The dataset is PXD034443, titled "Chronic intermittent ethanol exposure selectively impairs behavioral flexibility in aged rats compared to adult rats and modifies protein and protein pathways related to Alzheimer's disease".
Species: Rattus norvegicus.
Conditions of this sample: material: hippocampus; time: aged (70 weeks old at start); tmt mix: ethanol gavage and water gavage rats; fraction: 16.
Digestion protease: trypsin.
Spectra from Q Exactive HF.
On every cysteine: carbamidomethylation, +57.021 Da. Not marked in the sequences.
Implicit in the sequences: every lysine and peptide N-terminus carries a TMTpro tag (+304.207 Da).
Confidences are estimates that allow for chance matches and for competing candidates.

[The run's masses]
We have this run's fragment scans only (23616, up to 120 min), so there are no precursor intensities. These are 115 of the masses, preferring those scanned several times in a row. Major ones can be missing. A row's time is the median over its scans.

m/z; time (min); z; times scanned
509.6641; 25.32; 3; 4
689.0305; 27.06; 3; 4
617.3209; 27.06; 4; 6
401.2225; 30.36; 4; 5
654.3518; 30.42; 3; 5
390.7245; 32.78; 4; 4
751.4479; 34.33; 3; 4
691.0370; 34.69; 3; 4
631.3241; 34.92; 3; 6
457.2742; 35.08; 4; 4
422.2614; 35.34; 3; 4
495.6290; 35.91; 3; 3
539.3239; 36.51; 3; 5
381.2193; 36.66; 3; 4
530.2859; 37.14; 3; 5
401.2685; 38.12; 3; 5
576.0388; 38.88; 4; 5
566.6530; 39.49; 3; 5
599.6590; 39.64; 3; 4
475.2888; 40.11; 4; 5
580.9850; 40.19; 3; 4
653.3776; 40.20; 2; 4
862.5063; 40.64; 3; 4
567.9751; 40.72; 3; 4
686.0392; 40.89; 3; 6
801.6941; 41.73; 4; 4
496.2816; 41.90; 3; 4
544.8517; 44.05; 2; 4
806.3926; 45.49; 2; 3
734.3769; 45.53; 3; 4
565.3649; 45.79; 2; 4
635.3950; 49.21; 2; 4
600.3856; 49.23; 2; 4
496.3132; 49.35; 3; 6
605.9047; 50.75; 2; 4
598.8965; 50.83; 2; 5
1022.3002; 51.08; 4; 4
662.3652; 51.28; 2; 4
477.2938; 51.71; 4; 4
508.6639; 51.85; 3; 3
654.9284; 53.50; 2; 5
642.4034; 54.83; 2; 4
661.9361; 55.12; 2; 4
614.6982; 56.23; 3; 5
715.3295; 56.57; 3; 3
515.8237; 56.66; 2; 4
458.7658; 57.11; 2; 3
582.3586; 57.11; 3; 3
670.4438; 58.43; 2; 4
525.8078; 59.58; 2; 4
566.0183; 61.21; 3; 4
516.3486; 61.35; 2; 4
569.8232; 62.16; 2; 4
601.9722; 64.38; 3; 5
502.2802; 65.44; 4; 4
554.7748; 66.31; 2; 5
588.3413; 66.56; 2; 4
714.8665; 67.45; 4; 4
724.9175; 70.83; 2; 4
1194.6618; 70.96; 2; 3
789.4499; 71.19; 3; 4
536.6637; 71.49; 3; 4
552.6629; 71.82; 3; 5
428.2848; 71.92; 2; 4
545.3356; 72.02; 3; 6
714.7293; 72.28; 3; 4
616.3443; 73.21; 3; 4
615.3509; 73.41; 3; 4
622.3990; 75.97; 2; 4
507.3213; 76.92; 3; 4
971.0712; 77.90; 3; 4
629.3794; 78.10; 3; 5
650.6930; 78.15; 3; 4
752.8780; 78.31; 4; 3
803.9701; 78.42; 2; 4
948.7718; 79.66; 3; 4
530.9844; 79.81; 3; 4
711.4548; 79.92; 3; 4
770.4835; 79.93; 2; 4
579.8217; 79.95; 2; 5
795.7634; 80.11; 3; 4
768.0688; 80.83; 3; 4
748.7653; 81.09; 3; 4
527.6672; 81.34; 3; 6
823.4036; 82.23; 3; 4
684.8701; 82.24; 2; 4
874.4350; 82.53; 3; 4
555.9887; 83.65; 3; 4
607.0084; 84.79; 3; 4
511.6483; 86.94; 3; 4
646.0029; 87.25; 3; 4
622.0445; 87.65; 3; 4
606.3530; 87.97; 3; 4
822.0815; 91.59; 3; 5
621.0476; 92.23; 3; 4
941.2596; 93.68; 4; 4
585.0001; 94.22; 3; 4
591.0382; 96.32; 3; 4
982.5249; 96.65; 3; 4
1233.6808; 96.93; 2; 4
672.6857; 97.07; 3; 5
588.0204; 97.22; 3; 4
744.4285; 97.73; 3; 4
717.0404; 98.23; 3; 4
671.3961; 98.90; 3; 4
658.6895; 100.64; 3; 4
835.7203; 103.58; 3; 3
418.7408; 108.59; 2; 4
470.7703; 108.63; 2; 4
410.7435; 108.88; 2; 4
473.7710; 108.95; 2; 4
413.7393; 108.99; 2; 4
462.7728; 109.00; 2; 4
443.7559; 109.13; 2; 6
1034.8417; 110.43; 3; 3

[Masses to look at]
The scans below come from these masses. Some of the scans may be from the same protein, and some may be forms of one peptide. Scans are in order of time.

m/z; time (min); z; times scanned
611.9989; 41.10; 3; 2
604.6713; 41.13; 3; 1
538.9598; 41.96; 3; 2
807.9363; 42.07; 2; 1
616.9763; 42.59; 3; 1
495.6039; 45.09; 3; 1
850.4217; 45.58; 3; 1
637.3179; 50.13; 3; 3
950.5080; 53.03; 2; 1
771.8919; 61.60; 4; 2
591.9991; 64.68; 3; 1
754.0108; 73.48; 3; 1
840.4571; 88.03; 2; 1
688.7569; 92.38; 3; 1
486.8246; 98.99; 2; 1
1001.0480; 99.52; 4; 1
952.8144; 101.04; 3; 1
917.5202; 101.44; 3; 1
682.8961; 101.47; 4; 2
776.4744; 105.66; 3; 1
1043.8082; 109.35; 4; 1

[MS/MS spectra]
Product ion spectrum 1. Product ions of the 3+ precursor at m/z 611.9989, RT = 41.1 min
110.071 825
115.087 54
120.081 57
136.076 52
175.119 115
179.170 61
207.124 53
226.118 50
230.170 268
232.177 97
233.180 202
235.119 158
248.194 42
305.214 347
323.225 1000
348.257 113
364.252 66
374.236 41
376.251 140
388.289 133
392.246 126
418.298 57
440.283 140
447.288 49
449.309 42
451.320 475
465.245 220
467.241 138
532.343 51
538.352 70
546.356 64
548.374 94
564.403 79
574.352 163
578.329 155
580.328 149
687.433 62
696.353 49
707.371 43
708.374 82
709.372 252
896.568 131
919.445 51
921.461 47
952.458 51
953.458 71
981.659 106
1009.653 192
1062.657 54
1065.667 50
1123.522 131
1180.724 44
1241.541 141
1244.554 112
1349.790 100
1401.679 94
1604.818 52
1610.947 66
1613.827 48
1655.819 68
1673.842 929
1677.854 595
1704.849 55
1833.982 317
Suggested sequence: AALQEEEQASK with a sodium ion in place of a proton (+21.982 Da) (unlocalised)
Confidence in the match: 0.30
Protein: Kinesin-like protein KIF2A (Kif2a, Q9WV63), if the peptide is right
Fragment assignments: 305.214 = whole tag; 348.257 = a1+; 376.251 = b1+; 447.288 = b2+; 451.320 = y1+; 538.352 = y2+; 1833.982 = prec+

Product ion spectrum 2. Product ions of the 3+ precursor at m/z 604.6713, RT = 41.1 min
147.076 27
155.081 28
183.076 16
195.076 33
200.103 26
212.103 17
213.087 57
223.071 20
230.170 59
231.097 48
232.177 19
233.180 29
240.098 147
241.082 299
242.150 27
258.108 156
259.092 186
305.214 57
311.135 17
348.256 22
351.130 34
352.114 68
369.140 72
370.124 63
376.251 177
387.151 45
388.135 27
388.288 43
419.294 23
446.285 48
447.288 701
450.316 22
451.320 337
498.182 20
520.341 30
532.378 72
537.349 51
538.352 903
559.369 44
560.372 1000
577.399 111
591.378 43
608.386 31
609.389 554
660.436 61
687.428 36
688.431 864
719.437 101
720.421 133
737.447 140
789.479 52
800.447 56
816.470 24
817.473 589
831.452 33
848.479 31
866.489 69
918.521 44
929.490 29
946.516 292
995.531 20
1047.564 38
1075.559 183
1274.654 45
Suggested sequence: AALQEEEQASK
Confidence in the match: 0.99
Protein: Kinesin-like protein KIF2A (Kif2a, Q9WV63)
Fragment assignments: 200.103 = int. QA; 231.097 = int. EE-CO; 240.098 = int. QE-H2O; 241.082 = int. EE-H2O; 242.150 = int. LQ; 258.108 = int. QE; 259.092 = int. EE; 305.214 = whole tag; 348.256 = a1+; 369.140 = int. QEE-H2O; 370.124 = int. EEE-H2O; 376.251 = b1+; 387.151 = int. QEE; 388.135 = int. EEE; 419.294 = a2+; 447.288 = b2+; 451.320 = y1+; 520.341 = y2-H2O+; 532.378 = a3+; 538.352 = y2+; 560.372 = b3+; 591.378 = y3-H2O+; 609.389 = y3+; 660.436 = a4+; 688.431 = b4+; 719.437 = y4-H2O+; 720.421 = y4-NH3+; 737.447 = y4+; 789.479 = a5+; 800.447 = b5-NH3+; 817.473 = b5+; 848.479 = y5-H2O+; 866.489 = y5+; 918.521 = a6+; 929.490 = b6-NH3+; 946.516 = b6+; 995.531 = y6+; 1047.564 = a7+; 1075.559 = b7+; 1274.654 = b9+

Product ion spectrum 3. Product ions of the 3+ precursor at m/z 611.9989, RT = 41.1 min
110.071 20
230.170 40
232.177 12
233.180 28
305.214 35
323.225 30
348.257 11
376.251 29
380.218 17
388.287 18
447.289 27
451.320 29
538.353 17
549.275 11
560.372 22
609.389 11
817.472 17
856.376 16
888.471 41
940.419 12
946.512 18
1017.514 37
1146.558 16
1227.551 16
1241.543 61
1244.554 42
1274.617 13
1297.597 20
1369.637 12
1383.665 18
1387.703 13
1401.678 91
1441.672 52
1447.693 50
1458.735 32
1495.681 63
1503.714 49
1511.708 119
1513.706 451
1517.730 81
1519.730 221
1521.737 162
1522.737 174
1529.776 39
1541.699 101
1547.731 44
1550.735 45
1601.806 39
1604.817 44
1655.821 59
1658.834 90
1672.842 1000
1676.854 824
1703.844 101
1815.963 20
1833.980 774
Suggested sequence: AALQEEEQASK with a sodium ion in place of a proton (+21.982 Da); the site is not settled
Confidence in the match: 0.40
Protein: Kinesin-like protein KIF2A (Kif2a, Q9WV63), if the peptide is right
Fragment assignments: 305.214 = whole tag; 348.257 = a1+; 376.251 = b1+; 447.289 = b2+; 451.320 = y1+; 538.353 = y2+; 560.372 = b3+; 609.389 = y3+; 817.472 = b5+; 888.471 = y5+; 946.512 = b6+; 1017.514 = y6+; 1146.558 = y7+; 1274.617 = y8+; 1383.665 = b10+; 1387.703 = y9+; 1458.735 = y10+; 1833.980 = prec+

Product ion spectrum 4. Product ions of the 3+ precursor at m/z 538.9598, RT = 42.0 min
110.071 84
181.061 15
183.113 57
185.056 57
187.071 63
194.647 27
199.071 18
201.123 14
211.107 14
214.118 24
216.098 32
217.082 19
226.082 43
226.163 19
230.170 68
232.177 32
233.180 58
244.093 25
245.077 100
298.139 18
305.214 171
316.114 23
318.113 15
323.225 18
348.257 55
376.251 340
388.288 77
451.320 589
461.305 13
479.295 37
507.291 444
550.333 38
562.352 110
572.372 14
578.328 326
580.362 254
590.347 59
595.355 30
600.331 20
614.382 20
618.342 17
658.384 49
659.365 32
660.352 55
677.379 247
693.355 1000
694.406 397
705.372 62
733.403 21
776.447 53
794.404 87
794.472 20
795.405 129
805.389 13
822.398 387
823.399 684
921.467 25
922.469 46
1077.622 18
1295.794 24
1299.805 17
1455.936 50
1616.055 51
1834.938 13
Suggested sequence: AMADEVNEK
Confidence in the match: 0.99
Protein: Caveolin-1 (Cav1, P41350)
Fragment assignments: 187.071 = int. AD; 214.118 = int. VN; 216.098 = int. NE-CO; 217.082 = int. DE-CO; 226.082 = int. NE-H2O; 226.163 = y1++; 244.093 = int. NE; 245.077 = int. DE; 305.214 = whole tag; 316.114 = int. ADE; 318.113 = int. MAD; 348.257 = a1+; 376.251 = b1+; 451.320 = y1+; 479.295 = a2+; 507.291 = b2+; 550.333 = a3+; 562.352 = y2-H2O+; 578.328 = b3+; 580.362 = y2+; 677.379 = y3-NH3+; 693.355 = b4+; 694.406 = y3+; 776.447 = y4-NH3+; 794.404 = a5+; 822.398 = b5+; 921.467 = b6+

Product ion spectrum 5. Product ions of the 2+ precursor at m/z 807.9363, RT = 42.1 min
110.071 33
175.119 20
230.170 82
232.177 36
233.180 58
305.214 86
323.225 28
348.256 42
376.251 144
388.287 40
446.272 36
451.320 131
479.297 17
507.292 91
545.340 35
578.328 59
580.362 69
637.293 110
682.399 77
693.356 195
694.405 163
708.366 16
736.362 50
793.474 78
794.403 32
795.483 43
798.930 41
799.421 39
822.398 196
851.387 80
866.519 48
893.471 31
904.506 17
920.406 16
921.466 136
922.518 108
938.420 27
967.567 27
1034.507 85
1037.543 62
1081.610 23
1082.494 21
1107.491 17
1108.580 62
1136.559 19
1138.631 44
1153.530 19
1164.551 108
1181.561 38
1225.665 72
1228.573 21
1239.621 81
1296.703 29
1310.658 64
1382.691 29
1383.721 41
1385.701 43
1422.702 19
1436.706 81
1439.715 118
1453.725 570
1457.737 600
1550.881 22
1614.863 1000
Same neutral mass as scan 4, at another charge and at about the same time. Shared peaks include scan 4's b2+, b3+, b4+, b5+, b6+, y1+, y2+ and y3+.
Suggested sequence: AMADEVNEK
Confidence in the match: 0.99
Protein: Caveolin-1 (Cav1, P41350)
Fragment assignments: 305.214 = whole tag; 348.256 = a1+; 376.251 = b1+; 451.320 = y1+; 479.297 = a2+; 507.292 = b2+; 578.328 = b3+; 580.362 = y2+; 693.356 = b4+; 694.405 = y3+; 793.474 = y4+; 794.403 = a5+; 798.930 = prec-H2O++; 799.421 = prec-NH3++; 822.398 = b5+; 893.471 = a6+; 904.506 = y5-H2O+; 921.466 = b6+; 922.518 = y5+; 1037.543 = y6+; 1108.580 = y7+; 1136.559 = a8+; 1164.551 = b8+; 1239.621 = y8+; 1614.863 = prec+

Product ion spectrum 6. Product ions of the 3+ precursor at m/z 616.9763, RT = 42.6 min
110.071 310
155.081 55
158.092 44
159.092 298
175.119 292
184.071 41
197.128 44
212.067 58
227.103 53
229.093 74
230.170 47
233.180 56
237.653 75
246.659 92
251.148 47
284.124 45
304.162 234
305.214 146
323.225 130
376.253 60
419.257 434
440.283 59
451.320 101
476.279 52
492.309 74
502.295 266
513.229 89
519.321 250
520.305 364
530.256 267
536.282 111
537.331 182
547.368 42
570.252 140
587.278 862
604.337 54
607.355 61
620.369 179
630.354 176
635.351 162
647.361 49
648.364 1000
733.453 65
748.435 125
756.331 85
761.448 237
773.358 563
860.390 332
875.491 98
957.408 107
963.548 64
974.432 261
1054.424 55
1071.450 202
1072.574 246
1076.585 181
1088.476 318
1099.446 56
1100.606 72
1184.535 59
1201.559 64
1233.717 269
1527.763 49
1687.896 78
Suggested sequence: NTQINNSWGPEER
Confidence in the match: 0.99
Protein: Galectin-5 (Lgals5, P47967) (or a close relative)
Fragment assignments: 155.081 = int. GP; 158.092 = y1-NH3+; 159.092 = immonium W; 175.119 = y1+; 227.103 = int. PE; 229.093 = int. NN; 284.124 = int. GPE; 304.162 = y2+; 305.214 = whole tag; 419.257 = b1+; 492.309 = a2+; 502.295 = b2-H2O+; 513.229 = y4-NH3+; 520.305 = b2+; 530.256 = y4+; 570.252 = y5-NH3+; 587.278 = y5+; 620.369 = a3+; 630.354 = b3-H2O+; 648.364 = b3+; 733.453 = a4+; 756.331 = y6-NH3+; 761.448 = b4+; 773.358 = y6+; 860.390 = y7+; 875.491 = b5+; 957.408 = y8-NH3+; 974.432 = y8+; 1071.450 = y9-NH3+; 1088.476 = y9+; 1184.535 = y10-NH3+; 1201.559 = y10+; 1527.763 = b11-H2O+

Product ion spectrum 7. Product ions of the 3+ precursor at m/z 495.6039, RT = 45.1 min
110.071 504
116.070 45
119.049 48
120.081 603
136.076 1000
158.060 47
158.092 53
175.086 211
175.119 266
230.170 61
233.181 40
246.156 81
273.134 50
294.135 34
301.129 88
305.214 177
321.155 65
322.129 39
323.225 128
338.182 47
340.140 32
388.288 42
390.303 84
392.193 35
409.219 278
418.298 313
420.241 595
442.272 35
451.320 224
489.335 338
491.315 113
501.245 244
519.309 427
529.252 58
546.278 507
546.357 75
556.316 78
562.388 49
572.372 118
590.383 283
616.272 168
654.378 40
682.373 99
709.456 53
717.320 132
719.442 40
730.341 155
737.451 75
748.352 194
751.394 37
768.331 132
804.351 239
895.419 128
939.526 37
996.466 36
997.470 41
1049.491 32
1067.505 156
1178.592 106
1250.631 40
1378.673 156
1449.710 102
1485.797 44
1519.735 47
Suggested sequence: LATFW[Oxidation]HYAR
Confidence in the match: 0.90
Protein: ATP synthase F(0) complex subunit g, mitochondrial (Atp5mg, Q6PDU7)
Fragment assignments: 110.071 = immonium H; 120.081 = immonium F; 136.076 = immonium Y; 158.092 = y1-NH3+; 175.119 = y1+; 246.156 = y2+; 273.134 = int. HY-CO; 301.129 = int. HY; 305.214 = whole tag; 340.140 = int. W[Oxidation]H; 390.303 = a1+; 392.193 = y3-NH3+; 409.219 = y3+; 418.298 = b1+; 489.335 = b2+; 529.252 = y4-NH3+; 546.278 = y4+; 562.388 = a3+; 572.372 = b3-H2O+; 590.383 = b3+; 709.456 = a4+; 719.442 = b4-H2O+; 737.451 = b4+; 748.352 = y5+; 895.419 = y6+; 939.526 = b5+; 996.466 = y7+; 997.470 = y7+ M+1; 1049.491 = y8-H2O+; 1067.505 = y8+

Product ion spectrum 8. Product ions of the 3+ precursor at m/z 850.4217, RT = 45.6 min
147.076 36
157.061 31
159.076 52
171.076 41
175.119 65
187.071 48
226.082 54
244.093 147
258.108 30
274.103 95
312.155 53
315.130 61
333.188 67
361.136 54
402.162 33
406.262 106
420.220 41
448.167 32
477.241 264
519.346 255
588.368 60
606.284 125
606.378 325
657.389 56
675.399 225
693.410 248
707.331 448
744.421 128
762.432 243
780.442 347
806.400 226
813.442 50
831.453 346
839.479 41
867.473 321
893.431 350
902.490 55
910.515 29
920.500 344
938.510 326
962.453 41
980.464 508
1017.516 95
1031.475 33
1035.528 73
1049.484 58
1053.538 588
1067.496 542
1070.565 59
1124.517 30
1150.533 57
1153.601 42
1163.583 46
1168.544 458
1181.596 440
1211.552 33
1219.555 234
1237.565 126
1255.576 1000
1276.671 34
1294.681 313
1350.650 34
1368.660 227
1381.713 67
Suggested sequence: TISSSSADQLSTSSSVTEGSGTR
Confidence in the match: 0.99
Protein: LIM and calponin homology domains 1 (Limch1, A0A8I5XVC5)
Fragment assignments: 159.076 = int. SA; 175.119 = y1+; 187.071 = int. AD; 244.093 = int. DQ; 274.103 = int. SAD; 315.130 = int. ADQ; 333.188 = y3+; 361.136 = int. SSAD; 402.162 = int. SADQ; 406.262 = b1+; 420.220 = y4+; 477.241 = y5+; 519.346 = b2+; 588.368 = b3-H2O+; 606.284 = y6+; 606.378 = b3+; 675.399 = b4-H2O+; 693.410 = b4+; 707.331 = y7+; 762.432 = b5-H2O+; 780.442 = b5+; 806.400 = y8+; 839.479 = a6+; 867.473 = b6+; 893.431 = y9+; 910.515 = a7+; 920.500 = b7-H2O+; 938.510 = b7+; 962.453 = y10-H2O+; 980.464 = y10+; 1035.528 = b8-H2O+; 1049.484 = y11-H2O+; 1053.538 = b8+; 1067.496 = y11+; 1150.533 = y12-H2O+; 1153.601 = a9+; 1163.583 = b9-H2O+; 1168.544 = y12+; 1181.596 = b9+; 1237.565 = y13-H2O+; 1255.576 = y13+; 1276.671 = b10-H2O+; 1294.681 = b10+; 1350.650 = y14-H2O+; 1368.660 = y14+; 1381.713 = b11+

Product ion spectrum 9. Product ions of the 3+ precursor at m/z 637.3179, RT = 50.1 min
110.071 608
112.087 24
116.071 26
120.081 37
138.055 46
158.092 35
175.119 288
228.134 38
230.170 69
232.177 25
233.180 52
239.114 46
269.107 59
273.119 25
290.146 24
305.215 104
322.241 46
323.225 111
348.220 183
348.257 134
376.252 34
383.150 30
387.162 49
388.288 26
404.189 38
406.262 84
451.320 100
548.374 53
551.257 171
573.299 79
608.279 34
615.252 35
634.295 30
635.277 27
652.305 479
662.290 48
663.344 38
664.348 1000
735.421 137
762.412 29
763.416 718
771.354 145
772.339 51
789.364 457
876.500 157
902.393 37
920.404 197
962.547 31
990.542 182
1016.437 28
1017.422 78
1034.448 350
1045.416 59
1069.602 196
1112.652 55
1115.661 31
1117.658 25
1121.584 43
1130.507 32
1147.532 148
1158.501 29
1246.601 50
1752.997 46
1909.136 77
Suggested sequence: TEEVINMHTFNDR
Confidence in the match: 0.99
Protein: Glutamate receptor ionotropic, kainate 2 (Grik2, P42260)
Fragment assignments: 110.071 = immonium H; 112.087 = immonium R-NH3; 120.081 = immonium F; 158.092 = y1-NH3+; 175.119 = y1+; 228.134 = int. IN; 239.114 = int. HT; 269.107 = int. MH; 273.119 = y2-NH3+; 290.146 = y2+; 305.215 = whole tag; 383.150 = int. NMH; 387.162 = y3-NH3+; 404.189 = y3+; 406.262 = b1+; 551.257 = y4+; 634.295 = y5-H2O+; 635.277 = y5-NH3+; 652.305 = y5+; 664.348 = b3+; 735.421 = a4+; 763.416 = b4+; 771.354 = y6-H2O+; 772.339 = y6-NH3+; 789.364 = y6+; 876.500 = b5+; 902.393 = y7-H2O+; 920.404 = y7+; 962.547 = a6+; 990.542 = b6+; 1016.437 = y8-H2O+; 1017.422 = y8-NH3+; 1034.448 = y8+; 1121.584 = b7+; 1130.507 = y9-NH3+; 1147.532 = y9+; 1246.601 = y10+

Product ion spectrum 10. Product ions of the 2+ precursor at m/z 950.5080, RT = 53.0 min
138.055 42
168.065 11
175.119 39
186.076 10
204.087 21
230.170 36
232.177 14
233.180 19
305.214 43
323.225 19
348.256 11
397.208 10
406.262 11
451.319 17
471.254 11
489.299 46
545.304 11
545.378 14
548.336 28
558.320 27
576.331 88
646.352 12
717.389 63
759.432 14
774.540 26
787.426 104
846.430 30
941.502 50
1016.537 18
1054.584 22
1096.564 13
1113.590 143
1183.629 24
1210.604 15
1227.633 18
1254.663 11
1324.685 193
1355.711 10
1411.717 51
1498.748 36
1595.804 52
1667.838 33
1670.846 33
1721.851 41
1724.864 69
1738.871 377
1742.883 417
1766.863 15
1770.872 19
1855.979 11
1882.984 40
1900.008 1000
Suggested sequence: PSSPNPGIEATLQER
Confidence in the match: 0.99
Protein: Coiled-coil and C2 domain-containing protein 1A (Cc2d1a, Q66HA5)
Fragment assignments: 175.119 = y1+; 305.214 = whole tag; 397.208 = int. PGIE; 471.254 = y8-H2O++; 489.299 = b2+; 545.304 = y4+; 548.336 = a3+; 558.320 = b3-H2O+; 576.331 = b3+; 646.352 = y5+; 717.389 = y6+; 759.432 = a5+; 787.426 = b5+; 846.430 = y7+; 941.502 = b7+; 1016.537 = y9+; 1054.584 = b8+; 1096.564 = y10-NH3+; 1113.590 = y10+; 1183.629 = b9+; 1210.604 = y11-NH3+; 1227.633 = y11+; 1254.663 = b10+; 1324.685 = y12+; 1355.711 = b11+; 1411.717 = y13+; 1498.748 = y14+; 1900.008 = prec+

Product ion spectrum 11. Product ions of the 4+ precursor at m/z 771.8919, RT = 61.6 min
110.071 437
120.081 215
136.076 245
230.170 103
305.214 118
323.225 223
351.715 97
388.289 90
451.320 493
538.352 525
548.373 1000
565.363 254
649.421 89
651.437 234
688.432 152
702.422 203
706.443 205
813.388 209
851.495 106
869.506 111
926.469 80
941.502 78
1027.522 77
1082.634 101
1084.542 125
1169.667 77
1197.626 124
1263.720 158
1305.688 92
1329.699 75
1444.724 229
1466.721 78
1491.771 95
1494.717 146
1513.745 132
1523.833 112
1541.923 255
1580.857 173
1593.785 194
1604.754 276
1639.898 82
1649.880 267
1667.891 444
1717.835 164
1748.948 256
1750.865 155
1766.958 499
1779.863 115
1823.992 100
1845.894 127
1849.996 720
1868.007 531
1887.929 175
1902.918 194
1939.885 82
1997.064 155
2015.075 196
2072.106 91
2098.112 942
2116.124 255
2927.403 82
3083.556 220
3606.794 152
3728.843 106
Suggested sequence: CYQGLTGLHCVWCQTTLHNK
Confidence in the match: 0.99
Protein: Diacylglycerol kinase beta (Dgkb, P49621)
Fragment assignments: 110.071 = immonium H; 136.076 = immonium Y; 305.214 = whole tag; 351.715 = y3++; 451.320 = y1+; 565.363 = y2+; 702.422 = y3+; 813.388 = b4+; 926.469 = b5+; 1027.522 = b6+; 1084.542 = b7+; 1197.626 = b8+; 1305.688 = y8+; 1466.721 = a10+; 1491.771 = y9+; 1494.717 = b10+; 1593.785 = b11+; 1750.865 = y11+; 1779.863 = b12+; 1887.929 = y12+; 1939.885 = b13+

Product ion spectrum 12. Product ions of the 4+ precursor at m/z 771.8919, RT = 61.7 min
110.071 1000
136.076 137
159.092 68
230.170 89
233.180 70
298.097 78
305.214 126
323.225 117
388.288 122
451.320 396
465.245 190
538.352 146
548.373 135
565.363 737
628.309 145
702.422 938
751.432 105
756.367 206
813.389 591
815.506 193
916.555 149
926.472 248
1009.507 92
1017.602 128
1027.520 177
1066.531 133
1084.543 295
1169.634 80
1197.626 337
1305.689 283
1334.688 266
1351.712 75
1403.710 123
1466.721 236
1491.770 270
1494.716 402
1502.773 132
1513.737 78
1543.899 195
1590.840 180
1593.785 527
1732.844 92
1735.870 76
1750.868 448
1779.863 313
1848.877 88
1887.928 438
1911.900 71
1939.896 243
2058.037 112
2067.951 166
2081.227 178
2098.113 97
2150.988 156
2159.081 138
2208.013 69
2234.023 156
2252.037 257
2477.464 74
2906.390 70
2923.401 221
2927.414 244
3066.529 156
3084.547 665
Same precursor as scan 11 and at about the same time. Recurring here: that scan's b13+, y1+, y2+, y3+, y8+, y9+, y11+ and y12+.
Suggested sequence: CYQGLTGLHCVWCQTTLHNK
Confidence in the match: 0.99
Protein: Diacylglycerol kinase beta (Dgkb, P49621)
Fragment assignments: 110.071 = immonium H; 136.076 = immonium Y; 159.092 = immonium W; 298.097 = int. HC; 305.214 = whole tag; 451.320 = y1+; 465.245 = b1+; 565.363 = y2+; 628.309 = b2+; 702.422 = y3+; 756.367 = b3+; 813.389 = b4+; 815.506 = y4+; 916.555 = y5+; 926.472 = b5+; 1009.507 = b6-H2O+; 1017.602 = y6+; 1027.520 = b6+; 1066.531 = b7-H2O+; 1084.543 = b7+; 1169.634 = a8+; 1197.626 = b8+; 1305.689 = y8+; 1334.688 = b9+; 1466.721 = a10+; 1491.770 = y9+; 1494.716 = b10+; 1590.840 = y10+; 1593.785 = b11+; 1732.844 = y11-H2O+; 1750.868 = y11+; 1779.863 = b12+; 1887.928 = y12+; 1911.900 = a13+; 1939.896 = b13+; 2058.037 = y14+; 2067.951 = b14+; 2150.988 = b15-H2O+; 2159.081 = y15+; 2252.037 = b16-H2O+; 3084.547 = prec+

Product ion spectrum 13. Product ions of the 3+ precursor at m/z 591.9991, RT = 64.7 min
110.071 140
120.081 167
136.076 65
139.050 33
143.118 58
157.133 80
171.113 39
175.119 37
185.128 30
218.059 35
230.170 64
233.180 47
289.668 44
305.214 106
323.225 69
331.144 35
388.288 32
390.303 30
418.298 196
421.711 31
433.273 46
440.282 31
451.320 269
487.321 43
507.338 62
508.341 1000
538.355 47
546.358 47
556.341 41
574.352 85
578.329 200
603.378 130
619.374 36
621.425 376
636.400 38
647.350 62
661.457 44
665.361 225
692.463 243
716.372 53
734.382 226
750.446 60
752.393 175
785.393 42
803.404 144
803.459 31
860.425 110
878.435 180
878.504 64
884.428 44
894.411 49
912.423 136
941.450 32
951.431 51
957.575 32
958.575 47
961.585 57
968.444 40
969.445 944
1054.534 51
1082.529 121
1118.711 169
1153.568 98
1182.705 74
Suggested sequence: LCSSCGLALGK
Confidence in the match: 0.99
Protein: LIM and calponin homology domains 1 (Limch1, A0A8I5XVC5)
Fragment assignments: 143.118 = int. GL-CO; 157.133 = int. LA-CO; 171.113 = int. GL; 185.128 = int. LA; 218.059 = int. CG; 305.214 = whole tag; 331.144 = int. CGL; 390.303 = a1+; 418.298 = b1+; 451.320 = y1+; 508.341 = y2+; 578.329 = b2+; 621.425 = y3+; 647.350 = b3-H2O+; 665.361 = b3+; 692.463 = y4+; 734.382 = b4-H2O+; 752.393 = b4+; 884.428 = a5+; 894.411 = b5-H2O+; 912.423 = b5+; 941.450 = a6+; 951.431 = b6-H2O+; 969.445 = b6+; 1054.534 = a7+; 1082.529 = b7+; 1153.568 = b8+
Likely interfering peptide: IGQFQLM[Oxidation]QGK/3 at m/z 592.01, with 603.378 = b3+; 636.400 = y3+; 750.446 = b4+; 878.504 = b5+

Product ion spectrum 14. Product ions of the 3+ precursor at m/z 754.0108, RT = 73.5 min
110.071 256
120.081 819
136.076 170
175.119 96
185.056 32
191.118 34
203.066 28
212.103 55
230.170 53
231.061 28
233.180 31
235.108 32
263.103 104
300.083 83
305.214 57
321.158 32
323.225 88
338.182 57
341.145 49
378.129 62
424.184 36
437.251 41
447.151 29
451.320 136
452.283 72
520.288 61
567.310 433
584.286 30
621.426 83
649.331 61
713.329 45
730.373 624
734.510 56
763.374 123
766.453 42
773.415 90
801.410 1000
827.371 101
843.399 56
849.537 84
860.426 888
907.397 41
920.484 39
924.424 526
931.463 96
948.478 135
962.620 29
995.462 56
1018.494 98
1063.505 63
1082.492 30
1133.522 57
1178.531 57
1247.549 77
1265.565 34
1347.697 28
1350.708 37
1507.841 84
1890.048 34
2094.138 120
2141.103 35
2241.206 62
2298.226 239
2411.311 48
Suggested sequence: FDYAFDDSAPNEM[Oxidation]VYR
Confidence in the match: 0.99
Protein: Kinesin-like protein KIF2A (Kif2a, Q9WV63)
Fragment assignments: 120.081 = immonium F; 136.076 = immonium Y; 175.119 = y1+; 185.056 = int. DS-H2O; 203.066 = int. DS; 212.103 = int. PN; 231.061 = int. DD; 235.108 = int. YA; 263.103 = int. FD; 305.214 = whole tag; 321.158 = y2-NH3+; 338.182 = y2+; 341.145 = int. PNE; 378.129 = int. FDD; 437.251 = y3+; 452.283 = b1+; 520.288 = y4-CH4SO+; 567.310 = b2+; 584.286 = y4+; 649.331 = y5-CH4SO+; 713.329 = y5+; 730.373 = b3+; 763.374 = y6-CH4SO+; 773.415 = a4+; 801.410 = b4+; 827.371 = y6+; 860.426 = y7-CH4SO+; 907.397 = y7-NH3+; 920.484 = a5+; 924.424 = y7+; 931.463 = y8-CH4SO+; 948.478 = b5+; 995.462 = y8+; 1018.494 = y9-CH4SO+; 1063.505 = b6+; 1082.492 = y9+; 1133.522 = y10-CH4SO+; 1178.531 = b7+; 1247.549 = b8-H2O+; 1265.565 = b8+

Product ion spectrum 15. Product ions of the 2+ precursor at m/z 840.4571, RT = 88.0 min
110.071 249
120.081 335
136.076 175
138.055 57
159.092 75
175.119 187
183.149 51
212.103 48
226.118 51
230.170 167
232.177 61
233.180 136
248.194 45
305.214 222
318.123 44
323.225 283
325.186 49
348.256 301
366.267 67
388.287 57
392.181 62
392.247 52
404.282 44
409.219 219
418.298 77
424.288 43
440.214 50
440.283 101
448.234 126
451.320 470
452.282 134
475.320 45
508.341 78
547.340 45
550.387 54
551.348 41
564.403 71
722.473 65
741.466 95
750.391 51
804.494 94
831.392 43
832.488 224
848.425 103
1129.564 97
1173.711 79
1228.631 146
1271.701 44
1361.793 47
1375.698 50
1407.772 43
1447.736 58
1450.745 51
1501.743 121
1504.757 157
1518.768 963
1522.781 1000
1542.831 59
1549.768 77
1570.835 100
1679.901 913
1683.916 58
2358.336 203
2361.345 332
Suggested sequence: no confident match

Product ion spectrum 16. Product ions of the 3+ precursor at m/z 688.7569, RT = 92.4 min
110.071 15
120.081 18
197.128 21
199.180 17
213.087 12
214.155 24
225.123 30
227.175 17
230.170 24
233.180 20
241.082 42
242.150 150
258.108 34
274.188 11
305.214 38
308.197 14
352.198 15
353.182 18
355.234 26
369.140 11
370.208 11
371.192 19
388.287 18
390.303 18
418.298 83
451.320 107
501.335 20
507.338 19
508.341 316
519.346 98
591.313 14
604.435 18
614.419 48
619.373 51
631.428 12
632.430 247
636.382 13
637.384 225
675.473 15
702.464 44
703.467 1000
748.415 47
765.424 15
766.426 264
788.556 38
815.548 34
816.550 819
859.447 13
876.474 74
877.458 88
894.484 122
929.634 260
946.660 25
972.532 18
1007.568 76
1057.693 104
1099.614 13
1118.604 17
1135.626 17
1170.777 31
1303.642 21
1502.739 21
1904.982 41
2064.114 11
Suggested sequence: ITIAILQLQEEGK
Confidence in the match: 0.99
Protein: Glutamate receptor ionotropic, kainate 2 (Grik2, P42260) (or a close relative)
Fragment assignments: 199.180 = int. IL-CO; 214.155 = int. LQ-CO; 227.175 = int. IL; 242.150 = int. LQ; 258.108 = int. QE; 305.214 = whole tag; 353.182 = int. LQE-H2O; 355.234 = int. ILQ; 370.208 = int. QLQ; 371.192 = int. LQE; 390.303 = a1+; 418.298 = b1+; 451.320 = y1+; 501.335 = b2-H2O+; 508.341 = y2+; 519.346 = b2+; 604.435 = a3+; 614.419 = b3-H2O+; 619.373 = y3-H2O+; 632.430 = b3+; 637.384 = y3+; 675.473 = a4+; 703.467 = b4+; 748.415 = y4-H2O+; 766.426 = y4+; 788.556 = a5+; 816.550 = b5+; 876.474 = y5-H2O+; 877.458 = y5-NH3+; 894.484 = y5+; 929.634 = b6+; 1007.568 = y6+; 1057.693 = b7+; 1118.604 = y7-NH3+; 1135.626 = y7+; 1170.777 = b8+

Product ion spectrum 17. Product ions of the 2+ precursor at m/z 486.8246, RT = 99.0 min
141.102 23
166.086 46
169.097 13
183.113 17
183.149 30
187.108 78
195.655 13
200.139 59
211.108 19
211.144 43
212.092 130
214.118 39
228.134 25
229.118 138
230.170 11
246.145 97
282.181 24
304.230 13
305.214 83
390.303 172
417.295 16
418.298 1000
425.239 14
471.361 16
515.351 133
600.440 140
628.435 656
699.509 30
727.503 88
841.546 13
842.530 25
Suggested sequence: no reliable match

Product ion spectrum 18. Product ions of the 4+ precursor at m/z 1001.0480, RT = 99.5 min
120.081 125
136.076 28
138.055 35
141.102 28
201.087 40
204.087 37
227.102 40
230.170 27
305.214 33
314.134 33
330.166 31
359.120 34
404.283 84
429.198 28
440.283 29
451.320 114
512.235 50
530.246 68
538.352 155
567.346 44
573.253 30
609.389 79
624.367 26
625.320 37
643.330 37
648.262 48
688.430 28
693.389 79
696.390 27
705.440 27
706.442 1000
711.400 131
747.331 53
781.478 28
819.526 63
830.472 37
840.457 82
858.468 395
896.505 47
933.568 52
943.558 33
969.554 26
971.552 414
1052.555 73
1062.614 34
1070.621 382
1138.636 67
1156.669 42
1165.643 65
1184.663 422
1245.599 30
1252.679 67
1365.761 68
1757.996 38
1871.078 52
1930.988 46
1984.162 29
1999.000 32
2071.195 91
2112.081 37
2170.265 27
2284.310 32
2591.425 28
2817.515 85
Suggested sequence: none found

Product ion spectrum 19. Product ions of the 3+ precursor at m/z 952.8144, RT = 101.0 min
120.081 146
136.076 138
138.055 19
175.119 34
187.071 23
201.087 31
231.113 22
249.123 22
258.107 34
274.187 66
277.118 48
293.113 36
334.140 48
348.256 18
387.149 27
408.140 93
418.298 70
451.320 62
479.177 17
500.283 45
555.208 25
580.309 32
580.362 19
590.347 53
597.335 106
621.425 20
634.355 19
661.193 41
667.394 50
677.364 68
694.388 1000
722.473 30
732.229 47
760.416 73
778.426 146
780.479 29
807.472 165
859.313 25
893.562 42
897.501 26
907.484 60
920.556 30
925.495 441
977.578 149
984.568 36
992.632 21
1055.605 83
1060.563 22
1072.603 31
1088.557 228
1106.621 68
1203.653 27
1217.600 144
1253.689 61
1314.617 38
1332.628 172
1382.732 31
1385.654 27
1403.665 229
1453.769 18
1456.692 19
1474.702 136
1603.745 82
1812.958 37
Suggested sequence: IGDSTFYEDAAEFEGLLPPPEVR
Confidence in the match: 0.99
Protein: Sulfate anion transporter 1 (Slc26a1, P45380)
Fragment assignments: 120.081 = immonium F; 136.076 = immonium Y; 175.119 = y1+; 187.071 = int. DA; 201.087 = int. AE; 231.113 = int. TF-H2O; 249.123 = int. TF; 258.107 = int. DAA; 274.187 = y2+; 277.118 = int. EF; 293.113 = int. YE; 334.140 = int. FEG; 387.149 = int. EDAA; 408.140 = int. YED; 418.298 = b1+; 479.177 = int. YEDA; 500.283 = y4+; 555.208 = int. FYED; 580.309 = y5-NH3+; 590.347 = b3+; 597.335 = y5+; 677.364 = y6-NH3+; 694.388 = y6+; 760.416 = b5-H2O+; 778.426 = b5+; 807.472 = y7+; 897.501 = a6+; 907.484 = b6-H2O+; 920.556 = y8+; 925.495 = b6+; 977.578 = y9+; 1060.563 = a7+; 1088.557 = b7+; 1106.621 = y10+; 1217.600 = b8+; 1253.689 = y11+; 1314.617 = b9-H2O+; 1332.628 = b9+; 1382.732 = y12+; 1385.654 = b10-H2O+; 1403.665 = b10+; 1453.769 = y13+; 1456.692 = b11-H2O+; 1474.702 = b11+; 1603.745 = b12+

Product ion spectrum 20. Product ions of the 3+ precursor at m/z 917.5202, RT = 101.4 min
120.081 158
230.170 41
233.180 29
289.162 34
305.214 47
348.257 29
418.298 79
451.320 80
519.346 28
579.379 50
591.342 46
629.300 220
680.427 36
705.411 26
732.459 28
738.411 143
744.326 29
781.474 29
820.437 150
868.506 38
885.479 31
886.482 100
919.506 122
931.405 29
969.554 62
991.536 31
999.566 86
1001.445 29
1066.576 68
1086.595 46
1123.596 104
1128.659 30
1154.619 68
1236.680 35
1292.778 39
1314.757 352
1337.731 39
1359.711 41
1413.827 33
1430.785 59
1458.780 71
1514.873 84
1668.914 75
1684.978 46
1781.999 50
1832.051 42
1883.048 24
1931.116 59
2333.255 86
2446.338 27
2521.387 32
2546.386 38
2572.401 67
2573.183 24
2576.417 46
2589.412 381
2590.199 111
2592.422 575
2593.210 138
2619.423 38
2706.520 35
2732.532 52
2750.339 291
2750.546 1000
Suggested sequence: no peptide assigned

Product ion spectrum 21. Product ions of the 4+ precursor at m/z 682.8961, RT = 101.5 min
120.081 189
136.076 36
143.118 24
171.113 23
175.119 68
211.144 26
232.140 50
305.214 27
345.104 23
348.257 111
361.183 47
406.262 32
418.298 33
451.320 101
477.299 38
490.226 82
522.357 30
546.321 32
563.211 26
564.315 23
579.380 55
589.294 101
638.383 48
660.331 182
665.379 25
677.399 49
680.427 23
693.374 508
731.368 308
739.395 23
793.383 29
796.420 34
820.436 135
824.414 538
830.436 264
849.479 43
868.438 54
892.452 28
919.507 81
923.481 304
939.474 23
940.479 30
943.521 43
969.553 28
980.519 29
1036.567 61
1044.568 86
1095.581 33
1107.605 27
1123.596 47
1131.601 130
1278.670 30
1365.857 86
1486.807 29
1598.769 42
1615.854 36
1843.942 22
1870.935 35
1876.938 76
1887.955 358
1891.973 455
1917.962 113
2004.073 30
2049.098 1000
Suggested sequence: LTGEDVFGITVPLITSTTGAK
Confidence in the match: 0.90
Protein: Tyrosine--tRNA ligase, mitochondrial (Yars2, Q5I0L3)
Fragment assignments: 120.081 = immonium F; 305.214 = whole tag; 418.298 = b1+; 451.320 = y1+; 522.357 = y2+; 579.380 = y3+; 638.383 = y10-NH3++; 680.427 = y4+; 820.436 = b5+; 919.507 = b6+; 969.553 = y7+; 1123.596 = b8+

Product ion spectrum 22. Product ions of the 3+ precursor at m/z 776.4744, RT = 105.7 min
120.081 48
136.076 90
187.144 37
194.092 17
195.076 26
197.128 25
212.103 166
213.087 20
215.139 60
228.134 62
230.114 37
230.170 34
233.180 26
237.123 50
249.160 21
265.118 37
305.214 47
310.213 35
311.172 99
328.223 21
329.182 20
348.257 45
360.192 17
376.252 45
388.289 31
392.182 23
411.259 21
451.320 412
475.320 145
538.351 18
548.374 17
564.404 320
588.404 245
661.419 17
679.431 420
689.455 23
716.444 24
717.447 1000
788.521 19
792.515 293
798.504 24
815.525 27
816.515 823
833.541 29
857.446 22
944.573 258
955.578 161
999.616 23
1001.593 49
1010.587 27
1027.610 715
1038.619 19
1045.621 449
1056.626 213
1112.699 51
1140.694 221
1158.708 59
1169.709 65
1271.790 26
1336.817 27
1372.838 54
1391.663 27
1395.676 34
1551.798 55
Suggested sequence: AVIEVQTLITYLDLK
Confidence in the match: 0.99
Protein: BAG family molecular chaperone regulator 5 (Bag5, Q5QJC9)
Fragment assignments: 136.076 = immonium Y; 187.144 = int. TL-CO; 197.128 = int. TL-H2O; 212.103 = int. QT-H2O; 215.139 = int. TL; 228.134 = int. VQ; 230.114 = int. QT; 237.123 = int. TY-CO; 265.118 = int. TY; 305.214 = whole tag; 310.213 = int. TLI-H2O; 311.172 = int. VQT-H2O; 328.223 = int. TLI; 329.182 = int. VQT; 348.257 = a1+; 376.252 = b1+; 392.182 = int. YLD; 451.320 = y1+; 475.320 = b2+; 564.404 = y2+; 588.404 = b3+; 661.419 = y3-H2O+; 679.431 = y3+; 689.455 = a4+; 717.447 = b4+; 788.521 = a5+; 792.515 = y4+; 798.504 = b5-H2O+; 816.515 = b5+; 944.573 = b6+; 955.578 = y5+; 1027.610 = b7-H2O+; 1038.619 = y6-H2O+; 1045.621 = b7+; 1056.626 = y6+; 1140.694 = b8-H2O+; 1158.708 = b8+; 1169.709 = y7+; 1271.790 = b9+; 1372.838 = b10+

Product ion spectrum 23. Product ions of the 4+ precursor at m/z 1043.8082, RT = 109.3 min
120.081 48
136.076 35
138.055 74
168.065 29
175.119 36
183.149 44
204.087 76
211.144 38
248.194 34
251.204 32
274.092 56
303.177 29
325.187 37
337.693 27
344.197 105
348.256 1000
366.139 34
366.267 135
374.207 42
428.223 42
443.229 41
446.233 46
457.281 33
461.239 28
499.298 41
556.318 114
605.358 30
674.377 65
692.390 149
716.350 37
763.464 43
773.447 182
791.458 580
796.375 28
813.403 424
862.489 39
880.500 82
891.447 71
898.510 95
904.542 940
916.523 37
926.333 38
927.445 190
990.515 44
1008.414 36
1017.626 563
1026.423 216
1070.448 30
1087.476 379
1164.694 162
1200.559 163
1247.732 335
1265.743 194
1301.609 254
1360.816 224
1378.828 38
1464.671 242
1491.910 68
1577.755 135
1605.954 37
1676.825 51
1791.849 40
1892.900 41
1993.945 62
Suggested sequence: SVNSVLLFTILNPIYSITTDVLYTICNPCGPVQR
Confidence in the match: 0.99
Protein: Heterogeneous nuclear ribonucleoprotein L (Hnrnpl, F1LQ48)
Fragment assignments: 120.081 = immonium F; 136.076 = immonium Y; 175.119 = y1+; 183.149 = int. PI-CO; 211.144 = int. PI; 303.177 = y2+; 325.187 = int. LNP; 374.207 = int. PIY; 461.239 = int. PIYS; 499.298 = y4+; 556.318 = y5+; 605.358 = b3+; 674.377 = b4-H2O+; 692.390 = b4+; 716.350 = y6+; 763.464 = a5+; 773.447 = b5-H2O+; 791.458 = b5+; 796.375 = y7-NH3+; 813.403 = y7+; 904.542 = b6+; 927.445 = y8+; 1017.626 = b7+; 1070.448 = y9-NH3+; 1087.476 = y9+; 1164.694 = b8+; 1200.559 = y10+; 1247.732 = b9-H2O+; 1265.743 = b9+; 1301.609 = y11+; 1360.816 = b10-H2O+; 1378.828 = b10+; 1464.671 = y12+; 1491.910 = b11+; 1577.755 = y13+; 1605.954 = b12+; 1676.825 = y14+; 1791.849 = y15+; 1892.900 = y16+; 1993.945 = y17+

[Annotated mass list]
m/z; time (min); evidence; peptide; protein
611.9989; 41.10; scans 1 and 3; AALQEEEQASK with a sodium ion in place of a proton (+21.982 Da) (unlocalised) (only a guess); Kif2a, if the peptide is right
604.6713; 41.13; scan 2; AALQEEEQASK; Kif2a
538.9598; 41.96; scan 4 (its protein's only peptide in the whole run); AMADEVNEK; Cav1 (rests on one peptide)
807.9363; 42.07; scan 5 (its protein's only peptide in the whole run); AMADEVNEK; Cav1 (rests on one peptide)
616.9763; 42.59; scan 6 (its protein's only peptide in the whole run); NTQINNSWGPEER; Lgals5 (or a close relative) (rests on one peptide)
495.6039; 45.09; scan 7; LATFW[Oxidation]HYAR; Atp5mg
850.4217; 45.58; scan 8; TISSSSADQLSTSSSVTEGSGTR; Limch1
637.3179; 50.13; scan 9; TEEVINMHTFNDR; Grik2
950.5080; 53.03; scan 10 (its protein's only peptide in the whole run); PSSPNPGIEATLQER; Cc2d1a (rests on one peptide)
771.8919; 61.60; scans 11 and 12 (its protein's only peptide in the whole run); CYQGLTGLHCVWCQTTLHNK; Dgkb (rests on one peptide)
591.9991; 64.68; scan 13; LCSSCGLALGK; Limch1
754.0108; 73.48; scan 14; FDYAFDDSAPNEM[Oxidation]VYR; Kif2a
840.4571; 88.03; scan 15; unassigned; -
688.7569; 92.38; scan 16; ITIAILQLQEEGK; Grik2 (or a close relative)
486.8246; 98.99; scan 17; unassigned; -
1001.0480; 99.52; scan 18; unassigned; -
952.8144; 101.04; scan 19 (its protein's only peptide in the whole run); IGDSTFYEDAAEFEGLLPPPEVR; Slc26a1 (rests on one peptide)
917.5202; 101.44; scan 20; unassigned; -
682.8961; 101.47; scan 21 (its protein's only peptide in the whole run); LTGEDVFGITVPLITSTTGAK; Yars2 (rests on one peptide)
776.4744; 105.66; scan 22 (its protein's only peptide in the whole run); AVIEVQTLITYLDLK; Bag5 (rests on one peptide)
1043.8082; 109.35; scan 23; SVNSVLLFTILNPIYSITTDVLYTICNPCGPVQR; Hnrnpl

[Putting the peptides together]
- Scans 2 and 14: 2 peptides of Kinesin-like protein KIF2A (Kif2a, Q9WV63). These scans cover residues 275-290 and 685-695 of its 705 residues. Scans 1 and 3 may belong here too.
- Scans 8 and 13: 2 peptides of LIM and calponin homology domains 1 (Limch1, A0A8I5XVC5). These scans cover residues 1307-1329 and 1490-1500 of its 1561 residues.
- Scans 9 and 16: 2 peptides of Glutamate receptor ionotropic, kainate 2 (Grik2, P42260). These scans cover residues 778-790 and 887-899 of its 908 residues. 1 of the peptides could also come from a close relative.